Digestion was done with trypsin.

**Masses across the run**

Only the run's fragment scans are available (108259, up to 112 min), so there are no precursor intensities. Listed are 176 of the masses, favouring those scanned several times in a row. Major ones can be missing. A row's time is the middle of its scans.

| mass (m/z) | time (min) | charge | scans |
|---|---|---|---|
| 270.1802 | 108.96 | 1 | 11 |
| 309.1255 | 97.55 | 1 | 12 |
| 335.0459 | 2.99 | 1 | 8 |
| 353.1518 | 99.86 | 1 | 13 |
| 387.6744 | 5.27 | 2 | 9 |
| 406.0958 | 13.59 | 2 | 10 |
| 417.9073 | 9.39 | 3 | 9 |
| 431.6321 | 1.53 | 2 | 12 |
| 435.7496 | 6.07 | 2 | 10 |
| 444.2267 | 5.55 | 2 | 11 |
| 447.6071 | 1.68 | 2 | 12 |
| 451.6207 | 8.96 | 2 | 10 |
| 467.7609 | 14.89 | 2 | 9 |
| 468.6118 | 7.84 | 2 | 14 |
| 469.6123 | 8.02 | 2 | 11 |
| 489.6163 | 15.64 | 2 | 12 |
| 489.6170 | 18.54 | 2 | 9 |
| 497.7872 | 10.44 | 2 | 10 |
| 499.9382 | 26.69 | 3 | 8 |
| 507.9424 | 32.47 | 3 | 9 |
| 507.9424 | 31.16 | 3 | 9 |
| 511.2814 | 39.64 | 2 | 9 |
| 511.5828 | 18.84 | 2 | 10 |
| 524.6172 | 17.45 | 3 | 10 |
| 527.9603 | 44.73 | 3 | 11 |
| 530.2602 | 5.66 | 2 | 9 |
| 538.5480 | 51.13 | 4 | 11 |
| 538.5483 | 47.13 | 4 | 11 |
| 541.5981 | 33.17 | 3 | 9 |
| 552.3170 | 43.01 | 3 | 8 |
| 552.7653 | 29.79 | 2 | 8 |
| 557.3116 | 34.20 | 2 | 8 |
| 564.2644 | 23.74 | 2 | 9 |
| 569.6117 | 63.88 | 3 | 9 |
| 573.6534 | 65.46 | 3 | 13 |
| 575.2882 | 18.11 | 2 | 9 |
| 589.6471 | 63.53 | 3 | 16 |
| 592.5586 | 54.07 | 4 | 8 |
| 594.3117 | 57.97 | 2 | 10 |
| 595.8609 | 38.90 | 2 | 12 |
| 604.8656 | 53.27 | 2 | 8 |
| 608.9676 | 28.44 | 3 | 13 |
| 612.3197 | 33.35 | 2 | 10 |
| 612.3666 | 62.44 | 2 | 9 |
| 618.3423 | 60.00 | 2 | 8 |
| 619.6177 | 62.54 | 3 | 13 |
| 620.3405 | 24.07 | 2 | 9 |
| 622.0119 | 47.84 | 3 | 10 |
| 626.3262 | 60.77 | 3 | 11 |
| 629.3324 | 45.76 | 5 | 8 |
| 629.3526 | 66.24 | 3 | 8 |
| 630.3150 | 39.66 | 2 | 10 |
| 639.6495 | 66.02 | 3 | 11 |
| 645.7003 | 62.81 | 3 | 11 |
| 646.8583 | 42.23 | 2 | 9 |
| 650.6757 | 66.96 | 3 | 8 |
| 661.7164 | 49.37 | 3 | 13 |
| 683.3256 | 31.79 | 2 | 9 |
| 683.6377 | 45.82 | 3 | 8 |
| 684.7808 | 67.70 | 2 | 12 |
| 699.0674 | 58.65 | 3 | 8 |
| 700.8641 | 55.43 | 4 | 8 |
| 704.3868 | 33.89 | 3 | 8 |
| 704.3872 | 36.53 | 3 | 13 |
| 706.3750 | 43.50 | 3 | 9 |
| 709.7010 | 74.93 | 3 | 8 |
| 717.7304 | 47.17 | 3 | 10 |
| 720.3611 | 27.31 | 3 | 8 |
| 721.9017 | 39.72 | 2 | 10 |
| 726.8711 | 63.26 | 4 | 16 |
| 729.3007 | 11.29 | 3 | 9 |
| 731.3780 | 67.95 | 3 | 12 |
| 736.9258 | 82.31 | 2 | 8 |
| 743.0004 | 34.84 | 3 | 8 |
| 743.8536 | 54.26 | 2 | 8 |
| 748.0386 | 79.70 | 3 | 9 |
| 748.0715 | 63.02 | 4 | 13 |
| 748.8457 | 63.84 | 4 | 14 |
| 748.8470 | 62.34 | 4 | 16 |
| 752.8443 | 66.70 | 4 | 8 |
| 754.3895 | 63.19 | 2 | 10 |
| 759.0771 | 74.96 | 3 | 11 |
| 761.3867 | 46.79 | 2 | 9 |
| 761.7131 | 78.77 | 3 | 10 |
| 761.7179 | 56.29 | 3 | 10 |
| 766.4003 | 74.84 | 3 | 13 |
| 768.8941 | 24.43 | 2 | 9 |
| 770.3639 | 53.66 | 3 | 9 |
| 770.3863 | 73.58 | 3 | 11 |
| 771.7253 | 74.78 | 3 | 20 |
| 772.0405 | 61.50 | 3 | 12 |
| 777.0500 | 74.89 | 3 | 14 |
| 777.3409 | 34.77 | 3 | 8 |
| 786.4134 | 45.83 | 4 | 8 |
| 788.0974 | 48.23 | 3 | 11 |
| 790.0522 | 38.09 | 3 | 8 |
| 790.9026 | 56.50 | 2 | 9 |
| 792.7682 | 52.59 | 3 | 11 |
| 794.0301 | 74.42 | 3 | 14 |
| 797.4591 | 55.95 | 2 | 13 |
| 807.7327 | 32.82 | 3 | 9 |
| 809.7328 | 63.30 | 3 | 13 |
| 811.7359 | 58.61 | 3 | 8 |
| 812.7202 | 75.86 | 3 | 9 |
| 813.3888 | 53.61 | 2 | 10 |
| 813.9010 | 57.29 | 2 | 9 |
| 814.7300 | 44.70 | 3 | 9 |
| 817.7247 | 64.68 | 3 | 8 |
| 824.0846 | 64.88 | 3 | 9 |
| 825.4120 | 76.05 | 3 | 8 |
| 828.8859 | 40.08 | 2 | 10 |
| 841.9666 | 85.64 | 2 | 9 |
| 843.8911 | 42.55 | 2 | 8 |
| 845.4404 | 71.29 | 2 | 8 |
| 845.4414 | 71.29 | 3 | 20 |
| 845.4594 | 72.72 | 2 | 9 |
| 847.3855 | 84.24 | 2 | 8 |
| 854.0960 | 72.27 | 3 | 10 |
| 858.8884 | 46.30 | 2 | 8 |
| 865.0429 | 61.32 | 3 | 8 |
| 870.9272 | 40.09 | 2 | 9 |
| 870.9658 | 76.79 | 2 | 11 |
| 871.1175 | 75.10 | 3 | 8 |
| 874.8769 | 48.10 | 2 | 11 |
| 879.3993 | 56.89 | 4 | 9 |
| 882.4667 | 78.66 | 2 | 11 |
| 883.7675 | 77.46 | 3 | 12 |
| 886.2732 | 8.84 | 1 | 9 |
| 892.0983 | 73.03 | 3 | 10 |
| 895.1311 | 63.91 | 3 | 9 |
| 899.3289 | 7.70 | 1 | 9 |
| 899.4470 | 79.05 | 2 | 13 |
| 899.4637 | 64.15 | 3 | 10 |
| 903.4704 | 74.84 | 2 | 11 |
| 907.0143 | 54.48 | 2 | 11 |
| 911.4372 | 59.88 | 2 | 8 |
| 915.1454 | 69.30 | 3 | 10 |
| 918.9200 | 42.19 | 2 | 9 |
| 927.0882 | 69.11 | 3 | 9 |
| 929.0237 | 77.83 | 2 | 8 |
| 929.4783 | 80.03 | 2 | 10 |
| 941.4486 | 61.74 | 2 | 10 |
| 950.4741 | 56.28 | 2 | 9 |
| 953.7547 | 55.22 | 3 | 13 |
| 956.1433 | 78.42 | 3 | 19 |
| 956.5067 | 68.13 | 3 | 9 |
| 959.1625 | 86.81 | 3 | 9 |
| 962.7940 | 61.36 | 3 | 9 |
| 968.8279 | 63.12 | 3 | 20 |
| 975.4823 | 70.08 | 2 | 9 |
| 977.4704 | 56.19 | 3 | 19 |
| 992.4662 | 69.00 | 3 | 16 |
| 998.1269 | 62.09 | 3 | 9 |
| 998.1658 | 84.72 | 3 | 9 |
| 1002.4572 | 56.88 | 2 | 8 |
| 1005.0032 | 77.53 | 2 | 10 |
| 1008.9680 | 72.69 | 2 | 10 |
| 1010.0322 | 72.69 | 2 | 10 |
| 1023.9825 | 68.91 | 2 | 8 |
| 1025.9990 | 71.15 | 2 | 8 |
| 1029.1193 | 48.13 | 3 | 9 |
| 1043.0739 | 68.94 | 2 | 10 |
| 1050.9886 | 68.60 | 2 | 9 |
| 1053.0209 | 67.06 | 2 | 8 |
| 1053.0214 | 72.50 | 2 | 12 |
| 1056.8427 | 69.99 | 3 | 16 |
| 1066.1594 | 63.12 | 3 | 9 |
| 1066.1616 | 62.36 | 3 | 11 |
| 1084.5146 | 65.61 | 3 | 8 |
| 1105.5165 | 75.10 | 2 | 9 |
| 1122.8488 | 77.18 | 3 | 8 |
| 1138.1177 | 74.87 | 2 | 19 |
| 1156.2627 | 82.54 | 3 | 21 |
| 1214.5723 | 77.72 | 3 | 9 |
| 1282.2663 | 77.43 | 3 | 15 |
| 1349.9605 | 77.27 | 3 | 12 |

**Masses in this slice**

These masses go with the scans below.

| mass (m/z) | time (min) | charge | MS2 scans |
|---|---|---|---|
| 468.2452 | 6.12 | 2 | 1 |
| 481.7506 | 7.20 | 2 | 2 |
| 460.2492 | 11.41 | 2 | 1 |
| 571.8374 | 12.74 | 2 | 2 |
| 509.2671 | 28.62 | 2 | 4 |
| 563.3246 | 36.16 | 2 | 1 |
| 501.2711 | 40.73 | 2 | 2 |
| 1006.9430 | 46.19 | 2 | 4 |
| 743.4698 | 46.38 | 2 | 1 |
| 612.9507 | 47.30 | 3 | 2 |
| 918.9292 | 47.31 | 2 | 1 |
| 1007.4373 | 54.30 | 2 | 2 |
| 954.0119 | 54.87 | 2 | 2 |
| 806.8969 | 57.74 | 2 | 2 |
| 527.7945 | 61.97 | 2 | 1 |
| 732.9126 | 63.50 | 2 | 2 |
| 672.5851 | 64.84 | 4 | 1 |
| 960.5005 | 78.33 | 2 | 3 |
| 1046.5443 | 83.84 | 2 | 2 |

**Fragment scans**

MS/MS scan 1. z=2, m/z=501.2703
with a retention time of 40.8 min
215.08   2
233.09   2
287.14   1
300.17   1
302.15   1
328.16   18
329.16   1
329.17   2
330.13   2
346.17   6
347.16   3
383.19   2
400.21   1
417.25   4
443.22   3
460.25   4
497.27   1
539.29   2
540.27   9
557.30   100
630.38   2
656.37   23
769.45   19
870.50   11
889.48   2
ID: MTLVPLGDR
Confidence: 0.99
Peak assignments:
- 347.16: y_3
- 460.25: y_4
- 557.30: y_5
- 656.37: y_6
- 769.45: y_7
- 870.50: y_8
- 233.09: b_2
- 346.17: b_3
- 329.16: y_3-H2O
- 330.13: y_3-NH3
- 443.22: y_4-NH3
- 539.29: y_5-H2O
- 540.27: y_5-NH3
- 215.08: b_2-H2O
- 328.16: b_3-H2O
- 383.19: int PLGD

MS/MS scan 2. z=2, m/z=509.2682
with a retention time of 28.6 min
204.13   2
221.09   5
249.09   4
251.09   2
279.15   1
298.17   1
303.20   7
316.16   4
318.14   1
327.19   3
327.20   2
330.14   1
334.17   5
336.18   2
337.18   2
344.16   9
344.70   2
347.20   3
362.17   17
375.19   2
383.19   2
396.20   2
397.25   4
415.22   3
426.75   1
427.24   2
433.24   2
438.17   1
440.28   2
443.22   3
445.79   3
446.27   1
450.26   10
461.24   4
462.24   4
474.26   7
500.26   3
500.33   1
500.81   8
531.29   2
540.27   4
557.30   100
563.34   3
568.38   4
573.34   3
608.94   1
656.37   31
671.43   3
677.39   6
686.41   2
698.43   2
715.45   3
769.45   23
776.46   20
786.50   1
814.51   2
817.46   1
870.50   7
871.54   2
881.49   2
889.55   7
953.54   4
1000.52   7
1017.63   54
Relative to scan 1, this peptide measures about 16.00 Da heavier. The peaks in common include that scan's y_5, y_6, y_7 and y_8. Moved by the same mass: that scan's b_2 to 249.09, b_3 to 362.17.
ID: M[Oxidation]TLVPLGDR
Confidence: 0.99
Peak assignments:
- 557.30: y_5
- 656.37: y_6
- 769.45: y_7
- 870.50: y_8
- 249.09: b_2
- 362.17: b_3
- 461.24: b_4
- 330.14: y_3-NH3
- 443.22: y_4-NH3
- 540.27: y_5-NH3
- 426.75: y_8-H2O++
- 427.24: y_8-NH3++
- 298.17: b_3-CH4SO
- 221.09: a_2
- 334.17: a_3
- 433.24: a_4
- 500.26: prec-H2O++
- 383.19: int PLGD
Looks chimeric with: KIVNLFVGK (2+, m/z 509.32): y_3 303.20, y_4 450.26, b_5 568.38, y_6 677.39, b_6 715.45, y_7 776.46, b_7 814.51, y_8 889.55

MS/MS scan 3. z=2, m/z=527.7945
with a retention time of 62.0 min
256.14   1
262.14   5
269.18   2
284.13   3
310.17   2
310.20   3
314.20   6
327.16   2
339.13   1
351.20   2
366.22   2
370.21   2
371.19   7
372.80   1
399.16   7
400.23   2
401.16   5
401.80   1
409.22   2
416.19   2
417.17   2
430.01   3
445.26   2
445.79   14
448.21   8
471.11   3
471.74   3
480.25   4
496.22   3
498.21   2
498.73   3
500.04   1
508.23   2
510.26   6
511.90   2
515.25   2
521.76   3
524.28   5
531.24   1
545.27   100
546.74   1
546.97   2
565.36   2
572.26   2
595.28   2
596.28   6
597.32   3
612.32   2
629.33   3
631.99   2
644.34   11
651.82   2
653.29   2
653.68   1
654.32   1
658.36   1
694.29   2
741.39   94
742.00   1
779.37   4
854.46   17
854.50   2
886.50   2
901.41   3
ID: SLIPVPWDK
Confidence: 0.99
Peak assignments:
- 262.14: y_2
- 448.21: y_3
- 545.27: y_4
- 644.34: y_5
- 741.39: y_6
- 371.19: y_6++
- 854.46: y_7
- 314.20: b_3
- 256.14: int PW-CO
- 284.13: int PW
- 399.16: int PWD

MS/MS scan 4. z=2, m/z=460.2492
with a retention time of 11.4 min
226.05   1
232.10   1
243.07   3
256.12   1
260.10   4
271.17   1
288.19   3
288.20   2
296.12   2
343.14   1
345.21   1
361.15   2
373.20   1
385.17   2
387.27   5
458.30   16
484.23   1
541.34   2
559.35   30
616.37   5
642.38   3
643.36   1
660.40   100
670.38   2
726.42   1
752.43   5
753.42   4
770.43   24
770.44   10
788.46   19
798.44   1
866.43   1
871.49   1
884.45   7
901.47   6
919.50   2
ID: MQTTAVIR
Confidence: 0.99
Peak assignments:
- 288.20: y_2
- 387.27: y_3
- 458.30: y_4
- 559.35: y_5
- 660.40: y_6
- 788.46: y_7
- 260.10: b_2
- 361.15: b_3
- 271.17: y_2-NH3
- 541.34: y_5-H2O
- 642.38: y_6-H2O
- 643.36: y_6-NH3
- 770.44: y_7-H2O
- 243.07: b_2-NH3
- 343.14: b_3-H2O
- 919.50: prec
- 373.20: int TTAV

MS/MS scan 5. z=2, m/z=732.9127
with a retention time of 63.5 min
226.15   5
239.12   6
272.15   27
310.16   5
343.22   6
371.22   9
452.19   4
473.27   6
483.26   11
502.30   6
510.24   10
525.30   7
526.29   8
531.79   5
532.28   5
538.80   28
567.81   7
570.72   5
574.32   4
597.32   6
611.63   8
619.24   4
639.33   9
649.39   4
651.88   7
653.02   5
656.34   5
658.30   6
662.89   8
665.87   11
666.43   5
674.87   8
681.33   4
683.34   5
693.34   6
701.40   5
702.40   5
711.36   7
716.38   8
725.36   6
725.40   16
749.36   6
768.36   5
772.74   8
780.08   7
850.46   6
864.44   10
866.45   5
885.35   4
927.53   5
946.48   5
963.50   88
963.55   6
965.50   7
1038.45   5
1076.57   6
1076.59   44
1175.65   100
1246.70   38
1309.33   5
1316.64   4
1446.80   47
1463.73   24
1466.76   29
ID: MAGLHPSAVVIVATV
Confidence: 0.70
Peak assignments:
- 510.24: b_5
- 864.44: b_9
- 963.50: b_10
- 1076.59: b_11
- 538.80: b_11++
- 1175.65: b_12
- 1246.70: b_13
- 371.22: y_4-H2O

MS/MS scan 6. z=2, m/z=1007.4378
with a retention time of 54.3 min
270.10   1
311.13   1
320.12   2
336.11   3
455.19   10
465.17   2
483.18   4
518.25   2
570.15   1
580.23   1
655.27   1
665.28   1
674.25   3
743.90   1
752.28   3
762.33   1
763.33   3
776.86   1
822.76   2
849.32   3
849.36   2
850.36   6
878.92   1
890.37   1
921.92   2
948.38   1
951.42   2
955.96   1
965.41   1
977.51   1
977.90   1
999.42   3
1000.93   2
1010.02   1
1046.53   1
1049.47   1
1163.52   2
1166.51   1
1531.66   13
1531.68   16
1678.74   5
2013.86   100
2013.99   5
ID: N[Deamidated]GYFPDGVNSLSEDDGQAK
Confidence: 0.85
Peak assignments:
- 518.25: y_5
- 762.33: y_7
- 849.36: y_8
- 1049.47: y_10
- 1163.52: y_11
- 1531.68: y_15
- 1678.74: y_16
- 336.11: b_3
- 483.18: b_4
- 580.23: b_5
- 752.28: b_7
- 965.41: b_9
- 465.17: b_4-H2O
- 948.38: b_9-NH3
- 455.19: a_4
- 2013.86: prec

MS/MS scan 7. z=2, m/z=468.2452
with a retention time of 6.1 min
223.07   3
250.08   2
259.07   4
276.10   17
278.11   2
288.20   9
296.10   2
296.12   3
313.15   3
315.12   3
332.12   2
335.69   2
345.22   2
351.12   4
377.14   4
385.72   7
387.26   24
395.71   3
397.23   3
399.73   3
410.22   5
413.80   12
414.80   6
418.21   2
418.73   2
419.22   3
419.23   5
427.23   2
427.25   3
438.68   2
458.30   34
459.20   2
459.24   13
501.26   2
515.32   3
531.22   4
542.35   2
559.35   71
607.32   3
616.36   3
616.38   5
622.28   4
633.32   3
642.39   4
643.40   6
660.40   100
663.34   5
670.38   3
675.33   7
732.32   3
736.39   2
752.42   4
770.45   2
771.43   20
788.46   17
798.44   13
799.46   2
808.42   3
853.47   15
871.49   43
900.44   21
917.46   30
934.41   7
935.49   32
Relative to scan 4, this peptide measures about 15.99 Da heavier. Recurring here: scan 4's y_2, y_3, y_4, y_5, y_6 and y_7. Moved by the same mass: that scan's b_2 to 276.10, b_3 to 377.14.
ID: M[Oxidation]QTTAVIR
Confidence: 0.99
Peak assignments:
- 288.20: y_2
- 387.26: y_3
- 458.30: y_4
- 559.35: y_5
- 660.40: y_6
- 788.46: y_7
- 276.10: b_2
- 377.14: b_3
- 642.39: y_6-H2O
- 770.45: y_7-H2O
- 771.43: y_7-NH3
- 385.72: y_7-H2O++
- 259.07: b_2-NH3
- 313.15: b_3-CH4SO
- 531.22: b_5-H2O
- 459.24: prec-H2O++
- 935.49: prec

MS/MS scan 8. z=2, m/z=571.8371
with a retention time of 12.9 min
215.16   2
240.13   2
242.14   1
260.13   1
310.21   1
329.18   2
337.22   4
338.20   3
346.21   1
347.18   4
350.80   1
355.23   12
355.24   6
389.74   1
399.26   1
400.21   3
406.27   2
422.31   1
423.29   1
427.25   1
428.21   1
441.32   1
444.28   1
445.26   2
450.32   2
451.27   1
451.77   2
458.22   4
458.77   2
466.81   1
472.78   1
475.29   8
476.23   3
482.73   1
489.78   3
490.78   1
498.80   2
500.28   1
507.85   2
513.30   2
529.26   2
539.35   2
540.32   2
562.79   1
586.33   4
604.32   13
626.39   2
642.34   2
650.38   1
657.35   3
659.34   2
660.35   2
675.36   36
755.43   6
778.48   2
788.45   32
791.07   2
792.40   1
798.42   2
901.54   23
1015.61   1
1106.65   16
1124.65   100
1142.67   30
ID: QLLLAEKAEK
Confidence: 0.99
Peak assignments:
- 347.18: y_3
- 475.29: y_4
- 604.32: y_5
- 675.36: y_6
- 788.45: y_7
- 901.54: y_8
- 451.27: y_8++
- 242.14: b_2
- 355.24: b_3
- 539.35: b_5
- 498.80: b_9++
- 329.18: y_3-H2O
- 586.33: y_5-H2O
- 657.35: y_6-H2O
- 337.22: b_3-H2O
- 338.20: b_3-NH3
- 450.32: b_4-H2O
- 650.38: b_6-H2O
- 778.48: b_7-H2O
- 389.74: b_7-H2O++
- 489.78: b_9-H2O++
- 1142.67: prec
- 400.21: int AEKA
- 458.22: int EKAE

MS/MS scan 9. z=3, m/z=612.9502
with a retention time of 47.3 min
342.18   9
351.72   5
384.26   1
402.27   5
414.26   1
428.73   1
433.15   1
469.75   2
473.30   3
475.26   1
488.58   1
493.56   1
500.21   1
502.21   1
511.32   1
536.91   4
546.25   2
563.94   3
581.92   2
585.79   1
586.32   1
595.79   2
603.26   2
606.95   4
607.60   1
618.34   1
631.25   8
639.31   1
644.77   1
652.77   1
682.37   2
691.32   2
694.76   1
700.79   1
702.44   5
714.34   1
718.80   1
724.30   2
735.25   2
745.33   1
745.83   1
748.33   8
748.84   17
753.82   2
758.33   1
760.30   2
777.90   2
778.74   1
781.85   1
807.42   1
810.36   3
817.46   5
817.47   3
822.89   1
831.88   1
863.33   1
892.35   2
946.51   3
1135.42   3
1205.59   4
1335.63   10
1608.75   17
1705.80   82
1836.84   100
ID: MPLC[Carbamidomethyl]EMEEDTKAALAK
Confidence: 0.99
Peak assignments:
- 402.27: y_4
- 473.30: y_5
- 702.44: y_7
- 351.72: y_7++
- 817.47: y_8
- 946.51: y_9
- 1335.63: y_12
- 748.33: y_13++
- 1608.75: y_14
- 1705.80: y_15
- 342.18: b_3
- 502.21: b_4
- 631.25: b_5
- 1135.42: b_9
- 753.82: b_13++
- 810.36: b_14++
- 384.26: y_4-H2O
- 603.26: a_5
- 606.95: prec-H2O+++
- 1836.84: prec

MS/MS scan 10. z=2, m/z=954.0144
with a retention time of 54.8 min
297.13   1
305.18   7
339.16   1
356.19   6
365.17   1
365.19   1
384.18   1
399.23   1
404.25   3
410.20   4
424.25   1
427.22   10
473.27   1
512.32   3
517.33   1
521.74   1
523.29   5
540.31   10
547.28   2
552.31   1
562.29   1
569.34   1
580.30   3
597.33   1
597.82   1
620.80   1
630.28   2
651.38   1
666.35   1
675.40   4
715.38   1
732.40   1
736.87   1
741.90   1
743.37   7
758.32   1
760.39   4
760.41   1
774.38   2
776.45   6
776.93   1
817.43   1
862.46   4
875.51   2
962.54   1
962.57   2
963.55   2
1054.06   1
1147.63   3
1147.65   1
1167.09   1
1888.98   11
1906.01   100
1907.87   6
ID: AIGNALGYGQSVTTGIVSAK
Confidence: 0.99
Peak assignments:
- 305.18: y_3
- 404.25: y_4
- 517.33: y_5
- 675.40: y_7
- 776.45: y_8
- 875.51: y_9
- 962.54: y_10
- 1147.63: y_12
- 356.19: b_4
- 427.22: b_5
- 540.31: b_6
- 597.33: b_7
- 760.39: b_8
- 817.43: b_9
- 473.27: y_10-NH3++
- 732.40: y_15-NH3++
- 339.16: b_4-NH3
- 410.20: b_5-NH3
- 523.29: b_6-NH3
- 580.30: b_7-NH3
- 743.37: b_8-NH3
- 399.23: a_5
- 569.34: a_7
- 963.55: y_10 iso1

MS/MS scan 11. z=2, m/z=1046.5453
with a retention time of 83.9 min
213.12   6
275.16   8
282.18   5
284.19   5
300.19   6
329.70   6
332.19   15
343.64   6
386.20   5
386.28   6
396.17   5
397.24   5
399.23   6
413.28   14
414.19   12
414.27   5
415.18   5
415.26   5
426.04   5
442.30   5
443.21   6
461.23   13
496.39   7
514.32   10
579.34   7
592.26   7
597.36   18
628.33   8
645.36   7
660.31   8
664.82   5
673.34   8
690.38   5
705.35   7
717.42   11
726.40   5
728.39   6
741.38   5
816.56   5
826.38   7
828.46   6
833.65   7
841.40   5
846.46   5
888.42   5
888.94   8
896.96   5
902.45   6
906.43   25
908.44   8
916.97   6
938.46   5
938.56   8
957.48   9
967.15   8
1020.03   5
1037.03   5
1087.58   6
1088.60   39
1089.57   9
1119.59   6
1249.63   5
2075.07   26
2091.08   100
ID: VTVLTTETEIVNSLMEGQK
Confidence: 0.99
Peak assignments:
- 275.16: y_2
- 332.19: y_3
- 461.23: y_4
- 592.26: y_5
- 705.35: y_6
- 906.43: y_8
- 896.96: y_16++
- 300.19: b_3
- 413.28: b_4
- 514.32: b_5
- 1087.58: b_10
- 443.21: y_4-H2O
- 888.42: y_8-H2O
- 282.18: b_3-H2O
- 597.36: b_6-H2O
- 726.40: b_7-H2O

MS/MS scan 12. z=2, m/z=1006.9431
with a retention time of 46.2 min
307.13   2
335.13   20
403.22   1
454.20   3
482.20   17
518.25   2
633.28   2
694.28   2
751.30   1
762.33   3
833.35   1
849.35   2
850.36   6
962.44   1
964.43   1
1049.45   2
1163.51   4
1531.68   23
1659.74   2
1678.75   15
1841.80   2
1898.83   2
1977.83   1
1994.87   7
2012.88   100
Relative to scan 6, the neutral mass is about 0.99 Da lighter. Shared peaks include that scan's y_5, y_7, y_8, y_10, y_11, y_15 and y_16. Moved by the same mass: that scan's b_3 to 335.13, b_4 to 482.20, b_7 to 751.30, b_9 to 964.43.
ID: NGYFPDGVNSLSEDDGQAK
Confidence: 0.99
Peak assignments:
- 403.22: y_4
- 518.25: y_5
- 633.28: y_6
- 762.33: y_7
- 849.35: y_8
- 962.44: y_9
- 1049.45: y_10
- 1163.51: y_11
- 1531.68: y_15
- 1678.75: y_16
- 1841.80: y_17
- 1898.83: y_18
- 335.13: b_3
- 482.20: b_4
- 694.28: b_6
- 751.30: b_7
- 850.36: b_8
- 964.43: b_9
- 833.35: b_8-NH3
- 307.13: a_3
- 454.20: a_4
- 2012.88: prec

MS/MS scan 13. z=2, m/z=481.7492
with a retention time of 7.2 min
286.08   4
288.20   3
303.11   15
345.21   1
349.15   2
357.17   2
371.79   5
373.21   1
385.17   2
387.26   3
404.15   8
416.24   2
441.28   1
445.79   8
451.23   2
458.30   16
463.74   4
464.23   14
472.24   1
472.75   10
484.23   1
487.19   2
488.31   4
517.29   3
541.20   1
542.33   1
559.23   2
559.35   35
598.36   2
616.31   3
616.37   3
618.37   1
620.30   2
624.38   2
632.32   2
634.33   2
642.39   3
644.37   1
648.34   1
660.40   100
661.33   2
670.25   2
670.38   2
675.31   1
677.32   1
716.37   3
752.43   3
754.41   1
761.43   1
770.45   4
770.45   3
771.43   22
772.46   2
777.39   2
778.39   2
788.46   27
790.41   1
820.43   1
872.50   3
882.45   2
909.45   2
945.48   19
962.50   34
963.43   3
Compared with scan 4, this peptide measures about 43.00 Da heavier. Recurring here: that scan's y_2, y_3, y_4, y_5, y_6 and y_7. Shifted by that mass: scan 4's b_2 to 303.11, b_3 to 404.15.
ID: [Carbamyl]-MQTTAVIR
Confidence: 0.90
Peak assignments:
- 288.20: y_2
- 387.26: y_3
- 458.30: y_4
- 559.35: y_5
- 660.40: y_6
- 788.46: y_7
- 303.11: b_2
- 404.15: b_3
- 675.31: b_6
- 441.28: y_4-NH3
- 542.33: y_5-NH3
- 642.39: y_6-H2O
- 770.45: y_7-H2O
- 771.43: y_7-NH3
- 286.08: b_2-NH3
- 487.19: b_4-H2O
- 472.75: prec-H2O++
- 962.50: prec

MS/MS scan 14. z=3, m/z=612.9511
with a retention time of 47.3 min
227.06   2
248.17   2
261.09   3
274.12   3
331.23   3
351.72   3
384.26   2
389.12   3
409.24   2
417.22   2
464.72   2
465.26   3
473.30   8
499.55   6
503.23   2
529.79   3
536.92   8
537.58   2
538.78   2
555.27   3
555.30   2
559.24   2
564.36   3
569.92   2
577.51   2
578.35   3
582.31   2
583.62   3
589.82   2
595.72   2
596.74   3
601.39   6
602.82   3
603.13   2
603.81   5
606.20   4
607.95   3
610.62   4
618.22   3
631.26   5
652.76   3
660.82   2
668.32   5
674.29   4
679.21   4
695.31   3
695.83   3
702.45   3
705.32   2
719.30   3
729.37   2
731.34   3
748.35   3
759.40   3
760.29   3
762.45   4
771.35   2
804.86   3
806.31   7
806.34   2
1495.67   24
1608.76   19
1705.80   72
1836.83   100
The same precursor as scan 9 and at about the same time. The peaks in common include that scan's b_5, y_5, y_7, y_14 and y_15.
ID: MPLC[Carbamidomethyl]EMEEDTKAALAK
Confidence: 0.99
Peak assignments:
- 331.23: y_3
- 473.30: y_5
- 601.39: y_6
- 702.45: y_7
- 409.24: y_8++
- 603.81: y_11++
- 668.32: y_12++
- 1495.67: y_13
- 748.35: y_13++
- 1608.76: y_14
- 536.92: y_14+++
- 1705.80: y_15
- 631.26: b_5
- 384.26: y_4-H2O
- 465.26: y_9-NH3++
- 1836.83: prec
- 760.29: int PLC[Carbamidomethyl]EME

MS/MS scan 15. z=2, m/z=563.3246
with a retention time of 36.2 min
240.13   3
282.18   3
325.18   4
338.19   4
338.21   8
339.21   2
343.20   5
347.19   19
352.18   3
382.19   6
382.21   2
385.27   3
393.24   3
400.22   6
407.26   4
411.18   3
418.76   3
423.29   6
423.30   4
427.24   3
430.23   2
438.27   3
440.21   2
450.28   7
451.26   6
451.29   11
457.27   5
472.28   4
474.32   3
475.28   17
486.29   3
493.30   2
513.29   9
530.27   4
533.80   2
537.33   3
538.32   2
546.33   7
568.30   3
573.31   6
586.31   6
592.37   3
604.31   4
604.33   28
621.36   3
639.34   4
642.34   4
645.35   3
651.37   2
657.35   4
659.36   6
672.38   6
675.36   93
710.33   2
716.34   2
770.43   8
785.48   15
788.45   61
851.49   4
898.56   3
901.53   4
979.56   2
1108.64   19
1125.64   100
Relative to scan 8, this peptide measures about 17.02 Da lighter. Recurring here: scan 8's y_3, y_4, y_5, y_6, y_7, y_8 and y_8++. Moved by the same mass: that scan's b_3 to 338.21.
ID: [Gln->pyro-Glu]-QLLLAEKAEK
Confidence: 0.99
Peak assignments:
- 347.19: y_3
- 475.28: y_4
- 604.33: y_5
- 675.36: y_6
- 788.45: y_7
- 901.53: y_8
- 451.26: y_8++
- 338.21: b_3
- 451.29: b_4
- 651.37: b_6
- 979.56: b_9
- 457.27: y_4-H2O
- 586.31: y_5-H2O
- 657.35: y_6-H2O
- 770.43: y_7-H2O
- 1125.64: prec
- 400.22: int AEKA

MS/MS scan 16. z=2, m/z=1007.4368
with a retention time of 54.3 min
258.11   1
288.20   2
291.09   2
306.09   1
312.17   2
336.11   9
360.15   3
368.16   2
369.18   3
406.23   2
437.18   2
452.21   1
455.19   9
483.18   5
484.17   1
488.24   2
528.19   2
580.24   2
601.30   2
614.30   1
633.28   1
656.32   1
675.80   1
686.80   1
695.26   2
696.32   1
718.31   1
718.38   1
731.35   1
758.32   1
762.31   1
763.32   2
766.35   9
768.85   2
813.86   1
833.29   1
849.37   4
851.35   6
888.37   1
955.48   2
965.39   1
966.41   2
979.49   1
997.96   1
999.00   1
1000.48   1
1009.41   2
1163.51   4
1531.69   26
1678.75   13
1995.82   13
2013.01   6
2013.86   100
The same precursor as scan 6 and at about the same time. Recurring here: that scan's b_4, b_5, b_9, y_7, y_8, y_11, y_15 and y_16.
ID: N[Deamidated]GYFPDGVNSLSEDDGQAK
Confidence: 0.95
Peak assignments:
- 633.28: y_6
- 762.31: y_7
- 849.37: y_8
- 1163.51: y_11
- 1531.69: y_15
- 766.35: y_15++
- 1678.75: y_16
- 336.11: b_3
- 483.18: b_4
- 580.24: b_5
- 695.26: b_6
- 851.35: b_8
- 965.39: b_9
- 455.19: a_4
- 2013.86: prec
- 369.18: int PDGV

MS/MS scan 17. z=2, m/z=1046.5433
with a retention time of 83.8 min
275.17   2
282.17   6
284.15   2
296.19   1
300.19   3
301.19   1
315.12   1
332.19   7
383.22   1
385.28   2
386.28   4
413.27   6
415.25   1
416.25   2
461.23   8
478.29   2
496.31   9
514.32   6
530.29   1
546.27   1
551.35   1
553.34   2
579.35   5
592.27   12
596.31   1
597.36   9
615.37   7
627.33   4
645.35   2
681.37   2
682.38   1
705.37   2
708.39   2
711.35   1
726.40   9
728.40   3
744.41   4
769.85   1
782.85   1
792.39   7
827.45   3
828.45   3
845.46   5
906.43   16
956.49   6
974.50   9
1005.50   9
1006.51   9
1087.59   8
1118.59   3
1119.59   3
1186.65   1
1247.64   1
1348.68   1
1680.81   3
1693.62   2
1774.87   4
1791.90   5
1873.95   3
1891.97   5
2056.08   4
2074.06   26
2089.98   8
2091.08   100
The same precursor as scan 11 and at about the same time. Recurring here: scan 11's b_4, b_5, b_10, y_2, y_3, y_4, y_5 and y_8.
ID: VTVLTTETEIVNSLMEGQK
Confidence: 0.99
Peak assignments:
- 275.17: y_2
- 332.19: y_3
- 461.23: y_4
- 592.27: y_5
- 705.37: y_6
- 792.39: y_7
- 906.43: y_8
- 1005.50: y_9
- 1118.59: y_10
- 1247.64: y_11
- 1348.68: y_12
- 1891.97: y_17
- 300.19: b_3
- 413.27: b_4
- 514.32: b_5
- 615.37: b_6
- 744.41: b_7
- 845.46: b_8
- 974.50: b_9
- 1087.59: b_10
- 1186.65: b_11
- 1774.87: y_16-H2O
- 1873.95: y_17-H2O
- 496.31: b_5-H2O
- 597.36: b_6-H2O
- 726.40: b_7-H2O
- 827.45: b_8-H2O
- 956.49: b_9-H2O
- 385.28: a_4
- 415.25: int TVLT
- 828.45: b_8-H2O iso1
- 1006.51: y_9 iso1
- 1119.59: y_10 iso1

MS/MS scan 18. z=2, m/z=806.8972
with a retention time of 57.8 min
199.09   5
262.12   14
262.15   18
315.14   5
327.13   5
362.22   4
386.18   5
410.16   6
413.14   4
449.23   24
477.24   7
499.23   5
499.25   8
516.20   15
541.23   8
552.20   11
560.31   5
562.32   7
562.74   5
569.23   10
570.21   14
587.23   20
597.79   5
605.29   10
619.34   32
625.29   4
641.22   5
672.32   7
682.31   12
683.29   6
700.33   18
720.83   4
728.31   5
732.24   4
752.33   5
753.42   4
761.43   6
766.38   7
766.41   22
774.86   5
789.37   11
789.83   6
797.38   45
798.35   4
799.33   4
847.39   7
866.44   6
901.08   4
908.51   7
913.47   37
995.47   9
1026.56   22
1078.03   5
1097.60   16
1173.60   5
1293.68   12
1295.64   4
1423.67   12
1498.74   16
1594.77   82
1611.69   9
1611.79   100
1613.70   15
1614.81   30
ID: NGENTAIFFGLSGTGK
Confidence: 0.99
Peak assignments:
- 449.23: y_5
- 562.32: y_6
- 619.34: y_7
- 766.41: y_8
- 913.47: y_9
- 1026.56: y_10
- 1097.60: y_11
- 1498.74: y_15
- 516.20: b_5
- 587.23: b_6
- 700.33: b_7
- 847.39: b_8
- 1295.64: y_13-NH3
- 569.23: b_6-H2O
- 570.21: b_6-NH3
- 682.31: b_7-H2O
- 683.29: b_7-NH3

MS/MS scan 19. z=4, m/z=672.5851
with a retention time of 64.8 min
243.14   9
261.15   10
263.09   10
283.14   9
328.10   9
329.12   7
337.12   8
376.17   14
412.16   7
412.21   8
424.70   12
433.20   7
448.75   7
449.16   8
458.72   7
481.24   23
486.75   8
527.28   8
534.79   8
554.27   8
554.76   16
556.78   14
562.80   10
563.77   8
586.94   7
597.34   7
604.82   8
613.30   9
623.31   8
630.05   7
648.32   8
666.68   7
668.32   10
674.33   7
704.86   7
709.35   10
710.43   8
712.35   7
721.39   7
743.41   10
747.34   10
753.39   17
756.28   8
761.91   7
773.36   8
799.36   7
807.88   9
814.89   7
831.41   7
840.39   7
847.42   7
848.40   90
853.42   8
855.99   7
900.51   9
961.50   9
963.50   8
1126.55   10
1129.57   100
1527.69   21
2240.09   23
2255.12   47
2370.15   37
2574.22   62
ID: LGFDPIRTELWDDPAITENKDNK
Confidence: 0.90
Peak assignments:
- 261.15: y_2
- 376.17: y_3
- 848.40: y_7
- 424.70: y_7++
- 961.50: y_8
- 481.24: y_8++
- 1129.57: y_10
- 773.36: y_13++
- 2255.12: y_19
- 2370.15: y_20
- 630.05: y_21++++
- 2574.22: y_22
- 433.20: b_4
- 556.78: y_10-NH3++
- 1527.69: y_13-H2O
- 562.80: b_10-H2O++
- 668.32: prec-NH3++++

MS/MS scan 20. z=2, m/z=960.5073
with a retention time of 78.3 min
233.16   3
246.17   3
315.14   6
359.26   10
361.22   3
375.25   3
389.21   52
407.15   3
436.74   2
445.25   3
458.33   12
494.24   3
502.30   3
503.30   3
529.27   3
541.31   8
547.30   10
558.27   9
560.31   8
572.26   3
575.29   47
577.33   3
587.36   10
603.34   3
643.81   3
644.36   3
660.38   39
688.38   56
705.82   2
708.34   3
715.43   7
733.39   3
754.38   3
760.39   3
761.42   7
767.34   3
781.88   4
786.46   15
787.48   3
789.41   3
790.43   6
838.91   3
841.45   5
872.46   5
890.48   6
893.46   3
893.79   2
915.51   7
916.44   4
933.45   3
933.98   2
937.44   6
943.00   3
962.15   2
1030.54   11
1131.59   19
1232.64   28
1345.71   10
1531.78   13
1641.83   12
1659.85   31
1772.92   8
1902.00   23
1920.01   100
ID: FLQWLTTDEAQEVLVK
Confidence: 0.99
Peak assignments:
- 246.17: y_2
- 359.26: y_3
- 458.33: y_4
- 587.36: y_5
- 715.43: y_6
- 786.46: y_7
- 915.51: y_8
- 1030.54: y_9
- 1131.59: y_10
- 1232.64: y_11
- 1345.71: y_12
- 1531.78: y_13
- 1659.85: y_14
- 1772.92: y_15
- 389.21: b_3
- 575.29: b_4
- 688.38: b_5
- 789.41: b_6
- 890.48: b_7
- 1641.83: y_14-H2O
- 558.27: b_4-NH3
- 872.46: b_7-H2O
- 233.16: a_2
- 361.22: a_3
- 547.30: a_4
- 660.38: a_5
- 761.42: a_6
- 1920.01: prec
- 315.14: int QW
- 529.27: int QWLT
- 541.31: int LQWL

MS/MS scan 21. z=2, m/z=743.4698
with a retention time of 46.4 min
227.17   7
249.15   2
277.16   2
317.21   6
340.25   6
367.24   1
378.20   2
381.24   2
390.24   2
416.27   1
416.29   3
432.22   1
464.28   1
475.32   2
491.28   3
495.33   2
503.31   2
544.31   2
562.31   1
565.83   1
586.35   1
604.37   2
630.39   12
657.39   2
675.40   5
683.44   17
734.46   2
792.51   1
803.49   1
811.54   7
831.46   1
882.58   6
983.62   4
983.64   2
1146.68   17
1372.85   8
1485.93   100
ID: IIIYTAKPGIVIGK
Confidence: 0.99
Peak assignments:
- 317.21: y_3
- 416.29: y_4
- 683.44: y_7
- 811.54: y_8
- 882.58: y_9
- 983.62: y_10
- 1146.68: y_11
- 630.39: y_12++
- 1372.85: y_13
- 227.17: b_2
- 340.25: b_3
- 503.31: b_4
- 604.37: b_5
- 675.40: b_6
- 803.49: b_7
- 586.35: b_5-H2O
- 657.39: b_6-H2O
- 475.32: a_4
- 734.46: prec-H2O++
- 1485.93: prec
- 390.24: int IIY
- 491.28: int IIYT

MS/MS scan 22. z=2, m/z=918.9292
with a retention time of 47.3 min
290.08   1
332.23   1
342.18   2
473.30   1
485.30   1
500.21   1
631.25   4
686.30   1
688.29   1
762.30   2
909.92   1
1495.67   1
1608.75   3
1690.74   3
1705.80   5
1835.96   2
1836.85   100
Same neutral mass as scan 14, at another charge and at about the same time. The peaks in common include that scan's b_5, y_5, y_13, y_14 and y_15.
ID: MPLC[Carbamidomethyl]EMEEDTKAALAK
Confidence: 0.90
Peak assignments:
- 473.30: y_5
- 1495.67: y_13
- 1608.75: y_14
- 1705.80: y_15
- 342.18: b_3
- 631.25: b_5
- 762.30: b_6
- 1690.74: b_15
- 909.92: prec-H2O++
- 1836.85: prec

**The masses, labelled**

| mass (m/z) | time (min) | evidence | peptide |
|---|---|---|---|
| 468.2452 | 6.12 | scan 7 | M[Oxidation]QTTAVIR |
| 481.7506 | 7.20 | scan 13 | [Carbamyl]-MQTTAVIR |
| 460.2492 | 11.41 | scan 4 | MQTTAVIR |
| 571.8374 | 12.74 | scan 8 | QLLLAEKAEK |
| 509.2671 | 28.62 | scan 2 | M[Oxidation]TLVPLGDR |
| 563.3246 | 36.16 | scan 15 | [Gln->pyro-Glu]-QLLLAEKAEK |
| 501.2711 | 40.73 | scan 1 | MTLVPLGDR |
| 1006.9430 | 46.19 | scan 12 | NGYFPDGVNSLSEDDGQAK |
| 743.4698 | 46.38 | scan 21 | IIIYTAKPGIVIGK |
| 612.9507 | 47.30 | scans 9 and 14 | MPLC[Carbamidomethyl]EMEEDTKAALAK |
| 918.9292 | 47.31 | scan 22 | MPLC[Carbamidomethyl]EMEEDTKAALAK |
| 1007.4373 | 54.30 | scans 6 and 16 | N[Deamidated]GYFPDGVNSLSEDDGQAK |
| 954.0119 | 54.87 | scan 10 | AIGNALGYGQSVTTGIVSAK |
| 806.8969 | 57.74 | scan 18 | NGENTAIFFGLSGTGK |
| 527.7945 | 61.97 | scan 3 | SLIPVPWDK |
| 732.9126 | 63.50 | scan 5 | MAGLHPSAVVIVATV (uncertain) |
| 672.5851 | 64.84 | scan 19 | LGFDPIRTELWDDPAITENKDNK |
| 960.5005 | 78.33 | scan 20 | FLQWLTTDEAQEVLVK |
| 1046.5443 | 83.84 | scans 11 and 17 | VTVLTTETEIVNSLMEGQK |